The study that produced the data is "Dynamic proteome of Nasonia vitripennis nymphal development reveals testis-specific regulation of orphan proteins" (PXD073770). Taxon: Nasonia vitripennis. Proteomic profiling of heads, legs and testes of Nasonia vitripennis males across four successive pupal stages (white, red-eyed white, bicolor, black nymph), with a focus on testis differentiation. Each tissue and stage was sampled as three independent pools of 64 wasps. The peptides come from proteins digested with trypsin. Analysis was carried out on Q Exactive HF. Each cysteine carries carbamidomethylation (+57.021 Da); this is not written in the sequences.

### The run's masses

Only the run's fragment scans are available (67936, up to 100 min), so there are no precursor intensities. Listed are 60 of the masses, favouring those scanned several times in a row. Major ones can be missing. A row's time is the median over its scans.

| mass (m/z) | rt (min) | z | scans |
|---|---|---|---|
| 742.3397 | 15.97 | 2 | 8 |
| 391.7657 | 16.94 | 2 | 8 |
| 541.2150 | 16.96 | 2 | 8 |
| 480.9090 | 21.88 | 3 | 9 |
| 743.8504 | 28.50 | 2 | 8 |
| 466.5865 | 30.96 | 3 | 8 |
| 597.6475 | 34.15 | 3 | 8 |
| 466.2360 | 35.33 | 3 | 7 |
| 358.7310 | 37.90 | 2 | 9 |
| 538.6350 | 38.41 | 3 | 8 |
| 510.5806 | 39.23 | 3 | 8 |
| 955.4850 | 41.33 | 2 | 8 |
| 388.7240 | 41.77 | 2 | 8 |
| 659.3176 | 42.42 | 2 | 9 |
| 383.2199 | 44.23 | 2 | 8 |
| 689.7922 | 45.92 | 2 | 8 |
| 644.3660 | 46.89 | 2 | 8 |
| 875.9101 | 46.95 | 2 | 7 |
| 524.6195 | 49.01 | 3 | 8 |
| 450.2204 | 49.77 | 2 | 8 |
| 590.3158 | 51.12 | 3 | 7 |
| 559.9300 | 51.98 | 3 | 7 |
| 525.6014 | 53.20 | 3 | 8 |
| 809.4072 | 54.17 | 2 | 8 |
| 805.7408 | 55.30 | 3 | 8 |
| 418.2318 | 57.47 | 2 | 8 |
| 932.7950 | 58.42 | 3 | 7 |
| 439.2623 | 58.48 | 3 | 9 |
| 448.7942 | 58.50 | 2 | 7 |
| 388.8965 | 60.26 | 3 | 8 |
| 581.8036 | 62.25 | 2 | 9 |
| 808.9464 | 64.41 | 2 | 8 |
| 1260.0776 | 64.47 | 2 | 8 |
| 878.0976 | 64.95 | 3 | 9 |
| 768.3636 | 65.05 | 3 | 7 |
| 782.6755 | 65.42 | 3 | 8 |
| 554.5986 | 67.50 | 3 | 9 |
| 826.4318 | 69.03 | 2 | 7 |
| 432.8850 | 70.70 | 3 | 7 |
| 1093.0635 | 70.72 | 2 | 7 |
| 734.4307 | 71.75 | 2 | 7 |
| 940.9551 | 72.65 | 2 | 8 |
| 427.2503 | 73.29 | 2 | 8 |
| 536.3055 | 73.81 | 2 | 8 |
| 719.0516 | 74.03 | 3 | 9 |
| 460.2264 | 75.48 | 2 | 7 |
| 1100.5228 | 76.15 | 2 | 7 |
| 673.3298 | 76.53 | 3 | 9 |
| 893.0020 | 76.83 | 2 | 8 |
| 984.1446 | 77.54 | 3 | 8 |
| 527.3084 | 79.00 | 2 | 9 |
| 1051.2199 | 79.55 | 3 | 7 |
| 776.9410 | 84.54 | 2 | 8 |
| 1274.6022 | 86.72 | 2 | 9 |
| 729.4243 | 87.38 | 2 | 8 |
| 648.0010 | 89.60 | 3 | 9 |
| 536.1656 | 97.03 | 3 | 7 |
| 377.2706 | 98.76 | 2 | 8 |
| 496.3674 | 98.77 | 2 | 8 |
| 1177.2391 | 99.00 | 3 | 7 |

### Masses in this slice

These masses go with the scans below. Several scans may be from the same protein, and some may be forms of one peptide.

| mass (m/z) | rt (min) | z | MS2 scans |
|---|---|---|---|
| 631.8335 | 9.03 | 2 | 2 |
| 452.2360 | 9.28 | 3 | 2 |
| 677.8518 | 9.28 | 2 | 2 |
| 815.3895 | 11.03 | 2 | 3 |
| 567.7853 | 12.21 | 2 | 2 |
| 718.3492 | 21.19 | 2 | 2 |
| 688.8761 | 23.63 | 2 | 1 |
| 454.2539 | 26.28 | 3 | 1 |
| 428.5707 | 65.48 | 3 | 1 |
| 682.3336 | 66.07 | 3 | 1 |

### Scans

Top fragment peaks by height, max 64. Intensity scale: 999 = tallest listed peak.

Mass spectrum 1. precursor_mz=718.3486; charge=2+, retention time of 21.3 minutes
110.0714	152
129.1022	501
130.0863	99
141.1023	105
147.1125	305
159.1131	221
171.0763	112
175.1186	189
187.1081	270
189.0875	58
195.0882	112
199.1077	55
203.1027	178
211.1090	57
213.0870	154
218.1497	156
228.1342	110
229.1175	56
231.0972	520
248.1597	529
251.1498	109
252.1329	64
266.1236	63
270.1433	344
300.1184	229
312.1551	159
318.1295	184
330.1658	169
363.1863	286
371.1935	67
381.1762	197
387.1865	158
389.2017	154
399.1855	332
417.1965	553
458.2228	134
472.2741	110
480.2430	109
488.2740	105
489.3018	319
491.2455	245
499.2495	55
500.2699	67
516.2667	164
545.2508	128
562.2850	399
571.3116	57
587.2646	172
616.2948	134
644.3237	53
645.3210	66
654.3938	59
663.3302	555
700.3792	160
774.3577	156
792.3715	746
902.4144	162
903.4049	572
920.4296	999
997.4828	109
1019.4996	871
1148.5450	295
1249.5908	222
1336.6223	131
Peptide: VSTEVQETAQDTK
Estimated confidence: 0.99
Protein: Ankyrin-2-like (A0A7M7Q4M8)
Peak identities:
y1-H2O: 129.1022
y1-NH3: 130.0863
y1: 147.1125
a2: 159.1131
int. ST-H2O: 171.0763
b2: 187.1081
int. ST: 189.0875
int. TE-CO: 203.1027
int. EV-H2O: 211.1090
int. TE-H2O: 213.0870
int. VQ: 228.1342
int. EV: 229.1175
int. TE: 231.0972
y2: 248.1597
b3-H2O: 270.1433
int. STE-H2O: 300.1184
int. TEV-H2O: 312.1551
int. STE: 318.1295
int. TEV: 330.1658
y3: 363.1863
a4: 389.2017
b4-H2O: 399.1855
b4: 417.1965
int. TEVQ: 458.2228
a5: 488.2740
y4: 491.2455
b5: 516.2667
y5-NH3: 545.2508
y5: 562.2850
y11-H2O²⁺: 616.2948
b6: 644.3237
y6-H2O: 645.3210
y6: 663.3302
y7-H2O: 774.3577
y7: 792.3715
y8-H2O: 902.4144
y8-NH3: 903.4049
y8: 920.4296
y9: 1019.4996
y10: 1148.5450
y11: 1249.5908
y12: 1336.6223

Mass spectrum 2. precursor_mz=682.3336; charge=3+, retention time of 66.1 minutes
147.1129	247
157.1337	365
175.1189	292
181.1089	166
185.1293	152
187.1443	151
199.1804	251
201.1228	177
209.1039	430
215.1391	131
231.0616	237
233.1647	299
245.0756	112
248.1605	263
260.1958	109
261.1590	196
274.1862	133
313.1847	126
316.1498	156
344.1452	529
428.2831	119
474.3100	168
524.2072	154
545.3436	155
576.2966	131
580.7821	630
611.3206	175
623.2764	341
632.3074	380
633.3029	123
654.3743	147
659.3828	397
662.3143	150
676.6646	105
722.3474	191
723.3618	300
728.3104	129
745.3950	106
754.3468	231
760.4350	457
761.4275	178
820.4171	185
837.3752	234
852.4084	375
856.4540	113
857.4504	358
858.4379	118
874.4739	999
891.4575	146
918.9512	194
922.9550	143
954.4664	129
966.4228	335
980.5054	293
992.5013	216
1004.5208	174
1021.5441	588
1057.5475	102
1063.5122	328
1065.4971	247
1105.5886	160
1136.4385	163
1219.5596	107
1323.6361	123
Peptide: HAADEVVDEVKEFAQETK
Estimated confidence: 0.99
Protein: Ankyrin-2-like (A0A7M7Q4M8)
Peak identities:
y1: 147.1129
a2: 181.1089
b2: 209.1039
y2: 248.1605
b5: 524.2072
y5: 576.2966
b6: 623.2764
y11²⁺: 662.3143
precursor-NH3³⁺: 676.6646
b7: 722.3474
y6: 723.3618
b8: 837.3752
y7: 852.4084
y16²⁺: 918.9512
y17²⁺: 954.4664
b9: 966.4228
y8: 980.5054
b10: 1065.4971
y11: 1323.6361
Probably co-isolated: DDLFNTNASIVR (2+), giving y1 175.1189, b2 231.0616, y2 274.1862, b3 344.1452, y5 545.3436, y6 659.3828, y7 760.4350, y8 874.4739, y9 1021.5441

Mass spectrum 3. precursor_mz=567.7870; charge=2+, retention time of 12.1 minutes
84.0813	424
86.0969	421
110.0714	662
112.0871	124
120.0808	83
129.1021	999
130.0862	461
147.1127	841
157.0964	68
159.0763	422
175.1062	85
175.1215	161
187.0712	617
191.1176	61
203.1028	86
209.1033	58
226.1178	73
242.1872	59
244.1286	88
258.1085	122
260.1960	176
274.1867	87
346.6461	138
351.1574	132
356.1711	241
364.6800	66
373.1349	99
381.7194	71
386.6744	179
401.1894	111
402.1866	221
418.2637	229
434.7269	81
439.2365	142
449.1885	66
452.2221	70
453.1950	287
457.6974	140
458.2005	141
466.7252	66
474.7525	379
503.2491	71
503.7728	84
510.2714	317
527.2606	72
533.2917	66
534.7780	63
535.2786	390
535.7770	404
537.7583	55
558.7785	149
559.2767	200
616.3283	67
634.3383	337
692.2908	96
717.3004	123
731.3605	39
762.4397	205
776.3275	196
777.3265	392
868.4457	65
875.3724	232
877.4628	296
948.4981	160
Peptide: DAADKTDSAIK
Estimated confidence: 0.55
Competing matches: DAADKTDASIK (0.40)
Protein: Ankyrin-2-like (A0A7M7Q4M8), if the peptide is right
Peak identities (top candidate):
imm(K-NH3): 84.0813
imm(L/I): 86.0969
y1-H2O: 129.1021
y1-NH3: 130.0862
y1: 147.1127
a2: 159.0763
b2: 187.0712
y2-H2O: 242.1872
int. DK: 244.1286
b3: 258.1085
y2: 260.1960
b4: 373.1349
y7²⁺: 381.7194
y4: 418.2637
y8²⁺: 439.2365
y9²⁺: 474.7525
y10²⁺: 510.2714
y5: 533.2917
precursor-H2O²⁺: 558.7785
precursor-NH3²⁺: 559.2767
y6-H2O: 616.3283
y6: 634.3383
b7: 717.3004
y7: 762.4397
b9: 875.3724
y8: 877.4628
y9: 948.4981

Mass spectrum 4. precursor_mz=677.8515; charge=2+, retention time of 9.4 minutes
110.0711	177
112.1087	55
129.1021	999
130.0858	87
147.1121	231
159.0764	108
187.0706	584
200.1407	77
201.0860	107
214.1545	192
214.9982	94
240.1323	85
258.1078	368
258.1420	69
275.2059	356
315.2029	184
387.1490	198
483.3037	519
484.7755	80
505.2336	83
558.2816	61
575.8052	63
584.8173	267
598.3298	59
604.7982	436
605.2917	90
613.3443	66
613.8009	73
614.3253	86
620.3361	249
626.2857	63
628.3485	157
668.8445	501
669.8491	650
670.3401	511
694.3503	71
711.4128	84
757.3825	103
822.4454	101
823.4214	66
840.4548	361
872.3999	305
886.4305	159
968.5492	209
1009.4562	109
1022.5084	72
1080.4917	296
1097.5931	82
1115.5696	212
Peptide: DAAEKEIDHAKK
Estimated confidence: 0.99
Protein: Ankyrin-2-like (A0A7M7Q4M8)
Peak identities:
imm(H): 110.0711
y1-H2O: 129.1021
y1-NH3: 130.0858
y1: 147.1121
a2: 159.0764
b2: 187.0706
int. AK: 200.1407
int. AE: 201.0860
int. EK-H2O: 240.1323
b3: 258.1078
int. EK: 258.1420
y2: 275.2059
b4: 387.1490
y4: 483.3037
y8²⁺: 484.7755
b9²⁺: 505.2336
y10²⁺: 584.8173
y5: 598.3298
b11²⁺: 604.7982
y11²⁺: 620.3361
precursor-H2O²⁺: 668.8445
y6: 711.4128
y7-H2O: 822.4454
y7-NH3: 823.4214
y7: 840.4548
b8: 872.3999
y8: 968.5492
b9: 1009.4562
b10: 1080.4917
y9: 1097.5931

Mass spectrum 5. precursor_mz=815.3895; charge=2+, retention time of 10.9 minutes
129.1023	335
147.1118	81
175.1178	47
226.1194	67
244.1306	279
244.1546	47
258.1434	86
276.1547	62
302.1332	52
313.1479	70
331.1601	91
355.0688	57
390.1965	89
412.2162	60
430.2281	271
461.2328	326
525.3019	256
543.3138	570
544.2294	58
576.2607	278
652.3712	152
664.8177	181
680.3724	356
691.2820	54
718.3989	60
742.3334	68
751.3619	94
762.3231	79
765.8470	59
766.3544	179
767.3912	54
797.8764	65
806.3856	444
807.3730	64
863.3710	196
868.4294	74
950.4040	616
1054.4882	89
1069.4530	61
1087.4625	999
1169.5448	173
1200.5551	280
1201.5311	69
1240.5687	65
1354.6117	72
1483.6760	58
Peptide: VSDKIHSTADDANEK
Estimated confidence: 0.99
Protein: Ankyrin-2-like (A0A7M7Q4M8)
Peak identities:
y1-H2O: 129.1023
y1: 147.1118
y2-H2O: 258.1434
y2: 276.1547
b3: 302.1332
int. SDK-H2O: 313.1479
int. SDK: 331.1601
y3: 390.1965
b4-H2O: 412.2162
b4: 430.2281
y4: 461.2328
b5-H2O: 525.3019
b5: 543.3138
y10²⁺: 544.2294
y5: 576.2607
a6: 652.3712
y12²⁺: 664.8177
b6: 680.3724
y6: 691.2820
b14²⁺: 742.3334
y7: 762.3231
y14²⁺: 765.8470
b7: 767.3912
precursor-H2O²⁺: 806.3856
y8: 863.3710
y9: 950.4040
y10-H2O: 1069.4530
y10: 1087.4625
b11: 1169.5448
y11: 1200.5551
b12: 1240.5687
b13: 1354.6117
b14: 1483.6760

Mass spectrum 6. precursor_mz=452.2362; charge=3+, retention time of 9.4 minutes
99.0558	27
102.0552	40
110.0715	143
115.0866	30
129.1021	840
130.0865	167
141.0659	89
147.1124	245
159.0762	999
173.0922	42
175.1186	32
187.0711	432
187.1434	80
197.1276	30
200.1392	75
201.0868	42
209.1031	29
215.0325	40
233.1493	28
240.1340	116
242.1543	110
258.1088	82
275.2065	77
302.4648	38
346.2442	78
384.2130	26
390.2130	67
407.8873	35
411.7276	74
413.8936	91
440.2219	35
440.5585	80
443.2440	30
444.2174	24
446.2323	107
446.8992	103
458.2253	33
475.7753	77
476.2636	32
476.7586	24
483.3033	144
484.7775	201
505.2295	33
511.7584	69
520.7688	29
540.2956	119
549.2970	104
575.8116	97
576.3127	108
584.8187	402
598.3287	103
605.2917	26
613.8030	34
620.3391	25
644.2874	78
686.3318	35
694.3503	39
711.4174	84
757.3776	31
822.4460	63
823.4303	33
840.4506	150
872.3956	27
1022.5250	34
The same neutral mass as scan 4, in a different charge state and at about the same time. Recurring here: scan 4's y2, y4, y5, y6, y7, y8²⁺, y10²⁺ and y11²⁺.
Peptide: DAAEKEIDHAKK
Estimated confidence: 0.99
Protein: Ankyrin-2-like (A0A7M7Q4M8)
Peak identities:
imm(E): 102.0552
imm(H): 110.0715
y1-H2O: 129.1021
y1-NH3: 130.0865
y1: 147.1124
a2: 159.0762
int. AE-CO: 173.0922
b2: 187.0711
int. AK: 200.1392
int. AE: 201.0868
int. HA: 209.1031
y4²⁺: 242.1543
b3: 258.1088
y2: 275.2065
y3: 346.2442
y10³⁺: 390.2130
y7-H2O²⁺: 411.7276
y11³⁺: 413.8936
precursor-H2O³⁺: 446.2323
int. AEKE: 458.2253
y8-H2O²⁺: 475.7753
y8-NH3²⁺: 476.2636
y4: 483.3033
y8²⁺: 484.7775
b9²⁺: 505.2295
y9-H2O²⁺: 540.2956
y9²⁺: 549.2970
y10-H2O²⁺: 575.8116
y10-NH3²⁺: 576.3127
y10²⁺: 584.8187
y5: 598.3287
y11²⁺: 620.3391
b6: 644.2874
y6: 711.4174
b7: 757.3776
y7-H2O: 822.4460
y7-NH3: 823.4303
y7: 840.4506
b8: 872.3956

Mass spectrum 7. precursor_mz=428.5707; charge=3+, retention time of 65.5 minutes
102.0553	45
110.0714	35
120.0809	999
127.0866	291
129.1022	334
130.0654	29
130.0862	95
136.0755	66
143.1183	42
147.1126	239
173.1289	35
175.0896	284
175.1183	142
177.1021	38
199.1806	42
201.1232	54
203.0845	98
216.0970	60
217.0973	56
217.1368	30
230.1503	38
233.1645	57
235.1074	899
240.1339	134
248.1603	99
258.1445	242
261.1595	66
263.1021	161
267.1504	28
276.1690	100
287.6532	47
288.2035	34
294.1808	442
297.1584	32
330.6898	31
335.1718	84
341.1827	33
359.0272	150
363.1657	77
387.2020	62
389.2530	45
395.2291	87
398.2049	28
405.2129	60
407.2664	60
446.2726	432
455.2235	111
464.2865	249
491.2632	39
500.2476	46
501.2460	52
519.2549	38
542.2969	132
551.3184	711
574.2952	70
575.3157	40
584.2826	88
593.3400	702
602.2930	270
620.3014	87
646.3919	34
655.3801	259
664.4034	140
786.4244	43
Peptide: EKTGGFLSGIFK
Estimated confidence: 0.99
Protein: Ankyrin-2-like (A0A7M7Q4M8)
Peak identities:
a1: 102.0553
imm(F): 120.0809
y1-H2O: 129.1022
y1-NH3: 130.0862
y1: 147.1126
int. LS-CO: 173.1289
int. LS: 201.1232
int. TGG: 216.0970
a2: 230.1503
int. FL-CO: 233.1645
b2-H2O: 240.1339
b2: 258.1445
int. FL: 261.1595
y2-H2O: 276.1690
y2: 294.1808
b3-H2O: 341.1827
int. TGGF: 363.1657
y3-H2O: 389.2530
b4-H2O: 398.2049
int. GFLS: 405.2129
y3: 407.2664
y4-H2O: 446.2726
b5-H2O: 455.2235
y4: 464.2865
y5: 551.3184
b6-H2O: 602.2930
b6: 620.3014
y6-H2O: 646.3919
y6: 664.4034
Probably co-isolated: AMLFFTK (2+), giving b2 203.0845, y2 248.1603, y3 395.2291, y4 542.2969, y5 655.3801, y6 786.4244

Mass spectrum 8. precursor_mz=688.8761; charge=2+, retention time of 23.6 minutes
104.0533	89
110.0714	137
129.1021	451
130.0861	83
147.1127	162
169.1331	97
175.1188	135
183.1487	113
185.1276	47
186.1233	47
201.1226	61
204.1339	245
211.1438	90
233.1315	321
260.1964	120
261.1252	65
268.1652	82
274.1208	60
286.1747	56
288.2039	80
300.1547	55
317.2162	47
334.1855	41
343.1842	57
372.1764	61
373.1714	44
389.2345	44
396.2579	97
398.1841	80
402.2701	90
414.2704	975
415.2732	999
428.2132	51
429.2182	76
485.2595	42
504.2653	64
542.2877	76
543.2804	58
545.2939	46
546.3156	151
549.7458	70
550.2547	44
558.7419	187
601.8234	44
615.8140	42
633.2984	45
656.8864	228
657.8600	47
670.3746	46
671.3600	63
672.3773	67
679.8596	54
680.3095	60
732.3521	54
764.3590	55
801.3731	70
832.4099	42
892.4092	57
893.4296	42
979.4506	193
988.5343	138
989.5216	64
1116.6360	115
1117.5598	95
Peptide: M[+15.9949]IKDEVKDAALK
Estimated confidence: 0.99
Protein: Ankyrin-2-like (A0A7M7Q4M8)
Peak identities:
imm(M): 104.0533
y1-H2O: 129.1021
y1-NH3: 130.0861
y1: 147.1127
a2: 233.1315
y2: 260.1964
b2: 261.1252
y4: 402.2701
b11²⁺: 615.8140
b5: 633.2984
precursor-H2O²⁺: 679.8596
b6: 732.3521
y9: 988.5343
y10: 1116.6360
b10: 1117.5598

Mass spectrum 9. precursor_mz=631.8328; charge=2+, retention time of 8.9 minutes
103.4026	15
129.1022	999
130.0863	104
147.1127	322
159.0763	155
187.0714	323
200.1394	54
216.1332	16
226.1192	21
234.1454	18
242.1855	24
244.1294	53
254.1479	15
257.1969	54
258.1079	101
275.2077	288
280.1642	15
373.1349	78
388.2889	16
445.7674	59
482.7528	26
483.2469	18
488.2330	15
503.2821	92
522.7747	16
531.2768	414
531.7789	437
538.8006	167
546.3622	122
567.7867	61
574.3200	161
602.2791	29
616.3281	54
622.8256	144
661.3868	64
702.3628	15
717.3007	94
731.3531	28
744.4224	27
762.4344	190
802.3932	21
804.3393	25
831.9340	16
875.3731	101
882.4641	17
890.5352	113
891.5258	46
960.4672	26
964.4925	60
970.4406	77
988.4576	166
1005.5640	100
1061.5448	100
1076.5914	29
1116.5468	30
Peptide: DAADKTDSAIKK
Estimated confidence: 0.85
Competing matches: DAADKTDASIKK (0.10)
Protein: Ankyrin-2-like (A0A7M7Q4M8)
Peak identities (top candidate):
y1-H2O: 129.1022
y1-NH3: 130.0863
y1: 147.1127
a2: 159.0763
b2: 187.0714
int. DK-CO: 216.1332
int. IK: 242.1855
int. DK: 244.1294
y2-H2O: 257.1969
b3: 258.1079
y2: 275.2077
b4: 373.1349
y3: 388.2889
y8²⁺: 445.7674
y9²⁺: 503.2821
y10²⁺: 538.8006
y5: 546.3622
y11²⁺: 574.3200
b6: 602.2791
precursor-H2O²⁺: 622.8256
y6: 661.3868
b7: 717.3007
y7-H2O: 744.4224
y7: 762.4344
b8: 804.3393
b9: 875.3731
y8: 890.5352
a10: 960.4672
b10-H2O: 970.4406
b10: 988.4576
y9: 1005.5640
y10: 1076.5914
b11: 1116.5468

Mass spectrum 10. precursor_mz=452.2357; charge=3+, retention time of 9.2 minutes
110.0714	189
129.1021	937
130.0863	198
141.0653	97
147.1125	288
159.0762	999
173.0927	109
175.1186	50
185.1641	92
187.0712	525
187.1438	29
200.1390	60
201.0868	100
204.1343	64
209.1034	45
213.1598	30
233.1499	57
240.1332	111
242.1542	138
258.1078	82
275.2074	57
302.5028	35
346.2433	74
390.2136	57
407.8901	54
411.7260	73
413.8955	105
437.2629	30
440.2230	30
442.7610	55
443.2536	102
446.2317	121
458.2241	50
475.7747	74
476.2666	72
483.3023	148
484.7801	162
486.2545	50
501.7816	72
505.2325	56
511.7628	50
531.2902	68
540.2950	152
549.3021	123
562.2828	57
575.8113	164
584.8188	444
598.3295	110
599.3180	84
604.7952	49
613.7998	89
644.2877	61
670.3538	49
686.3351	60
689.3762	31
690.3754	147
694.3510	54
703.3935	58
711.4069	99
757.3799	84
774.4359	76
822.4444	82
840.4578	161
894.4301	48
Same precursor as scan 6 and at about the same time. Recurring here: that scan's y5, y6, y7, y8²⁺, y9²⁺, y10²⁺, y10³⁺ and y11³⁺.
Peptide: DAAEKEIDHAKK
Estimated confidence: 0.99
Protein: Ankyrin-2-like (A0A7M7Q4M8)
Peak identities:
imm(H): 110.0714
y1-H2O: 129.1021
y1-NH3: 130.0863
y1: 147.1125
a2: 159.0762
int. AE-CO: 173.0927
b2: 187.0712
int. AK: 200.1390
int. AE: 201.0868
int. HA: 209.1034
y4²⁺: 242.1542
b3: 258.1078
y2: 275.2074
y3: 346.2433
y10³⁺: 390.2136
y7-H2O²⁺: 411.7260
y11³⁺: 413.8955
precursor-H2O³⁺: 446.2317
int. AEKE: 458.2241
y8-H2O²⁺: 475.7747
y8-NH3²⁺: 476.2666
y4: 483.3023
y8²⁺: 484.7801
int. KEID: 486.2545
b9²⁺: 505.2325
y9-H2O²⁺: 540.2950
y9²⁺: 549.3021
y10-H2O²⁺: 575.8113
y10²⁺: 584.8188
y5: 598.3295
b11²⁺: 604.7952
b6: 644.2877
y6: 711.4069
y7-H2O: 822.4444
y7: 840.4578

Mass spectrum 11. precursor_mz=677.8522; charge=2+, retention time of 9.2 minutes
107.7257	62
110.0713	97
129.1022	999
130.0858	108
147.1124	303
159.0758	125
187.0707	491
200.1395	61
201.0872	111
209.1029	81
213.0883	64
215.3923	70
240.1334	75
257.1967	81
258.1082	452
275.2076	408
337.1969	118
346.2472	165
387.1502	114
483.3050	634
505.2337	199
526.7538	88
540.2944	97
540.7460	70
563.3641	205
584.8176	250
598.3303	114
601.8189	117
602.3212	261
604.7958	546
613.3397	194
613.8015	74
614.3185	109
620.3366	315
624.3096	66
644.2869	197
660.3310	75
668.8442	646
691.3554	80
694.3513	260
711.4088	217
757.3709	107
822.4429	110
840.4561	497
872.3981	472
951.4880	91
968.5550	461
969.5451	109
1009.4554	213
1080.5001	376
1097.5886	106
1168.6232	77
Same precursor as scan 4 and at about the same time. Recurring here: that scan's y4, y5, y6, y7, y8, y9, y10²⁺ and y11²⁺.
Peptide: DAAEKEIDHAKK
Estimated confidence: 0.99
Protein: Ankyrin-2-like (A0A7M7Q4M8)
Peak identities:
imm(H): 110.0713
y1-H2O: 129.1022
y1-NH3: 130.0858
y1: 147.1124
a2: 159.0758
b2: 187.0707
int. AK: 200.1395
int. AE: 201.0872
int. HA: 209.1029
y2-H2O: 257.1967
b3: 258.1082
y2: 275.2076
int. HAK: 337.1969
y3: 346.2472
b4: 387.1502
y4: 483.3050
b9²⁺: 505.2337
y9-H2O²⁺: 540.2944
b10²⁺: 540.7460
y10²⁺: 584.8176
y5: 598.3303
b11²⁺: 604.7958
y11²⁺: 620.3366
b6: 644.2869
precursor-H2O²⁺: 668.8442
y6: 711.4088
b7: 757.3709
y7-H2O: 822.4429
y7: 840.4561
b8: 872.3981
y8: 968.5550
b9: 1009.4554
b10: 1080.5001
y9: 1097.5886
y10: 1168.6232

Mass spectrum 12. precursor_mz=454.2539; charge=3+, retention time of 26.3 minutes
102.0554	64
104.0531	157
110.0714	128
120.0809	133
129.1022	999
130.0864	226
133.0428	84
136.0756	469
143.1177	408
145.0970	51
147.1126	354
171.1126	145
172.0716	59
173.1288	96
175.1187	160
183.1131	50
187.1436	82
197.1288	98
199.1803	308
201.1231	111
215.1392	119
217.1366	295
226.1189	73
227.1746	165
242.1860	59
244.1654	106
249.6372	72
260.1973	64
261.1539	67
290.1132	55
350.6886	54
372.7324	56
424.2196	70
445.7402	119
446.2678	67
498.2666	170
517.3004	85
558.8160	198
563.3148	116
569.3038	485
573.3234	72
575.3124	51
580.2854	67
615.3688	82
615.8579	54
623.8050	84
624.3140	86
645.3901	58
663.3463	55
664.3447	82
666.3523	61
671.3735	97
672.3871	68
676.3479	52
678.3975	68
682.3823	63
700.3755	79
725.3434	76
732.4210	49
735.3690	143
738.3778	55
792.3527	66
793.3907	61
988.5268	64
Against scan 8, this peptide measures about 16.00 Da lighter. Shared peaks include that scan's y1, y2 and y9.
Peptide: MIKDEVKDAALK
Estimated confidence: 0.99
Protein: Ankyrin-2-like (A0A7M7Q4M8)
Peak identities:
imm(E): 102.0554
imm(M): 104.0531
y1-H2O: 129.1022
y1-NH3: 130.0864
y1: 147.1126
a2: 217.1366
y2-H2O: 242.1860
y2: 260.1973
y7²⁺: 372.7324
y5: 517.3004
y10²⁺: 558.8160
y11²⁺: 615.3688
y6: 645.3901
y9: 988.5268

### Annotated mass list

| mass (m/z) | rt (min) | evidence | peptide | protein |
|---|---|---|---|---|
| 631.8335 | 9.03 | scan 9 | DAADKTDSAIKK | Ankyrin-2-like (A0A7M7Q4M8) |
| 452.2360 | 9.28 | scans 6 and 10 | DAAEKEIDHAKK | Ankyrin-2-like (A0A7M7Q4M8) |
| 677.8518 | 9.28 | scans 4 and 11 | DAAEKEIDHAKK | Ankyrin-2-like (A0A7M7Q4M8) |
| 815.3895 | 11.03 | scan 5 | VSDKIHSTADDANEK | Ankyrin-2-like (A0A7M7Q4M8) |
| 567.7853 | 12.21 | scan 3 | DAADKTDSAIK (uncertain) | Ankyrin-2-like (A0A7M7Q4M8), if the peptide is right |
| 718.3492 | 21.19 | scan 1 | VSTEVQETAQDTK | Ankyrin-2-like (A0A7M7Q4M8) |
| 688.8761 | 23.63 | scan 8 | M[+15.9949]IKDEVKDAALK | Ankyrin-2-like (A0A7M7Q4M8) |
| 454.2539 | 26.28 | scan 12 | MIKDEVKDAALK | Ankyrin-2-like (A0A7M7Q4M8) |
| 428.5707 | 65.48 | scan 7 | EKTGGFLSGIFK | Ankyrin-2-like (A0A7M7Q4M8) |
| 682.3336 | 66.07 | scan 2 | HAADEVVDEVKEFAQETK | Ankyrin-2-like (A0A7M7Q4M8) |

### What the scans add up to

- Scans 1, 2, 4, 5, 6, 7, 8, 9, 10, 11 and 12: 7 peptides of Ankyrin-2-like (A0A7M7Q4M8). These scans cover residues 2611-2635, 2644-2655, 2658-2669, 2673-2690, 2709-2720 and 2729-2743 of its 7638 residues. Scan 3 may belong here too.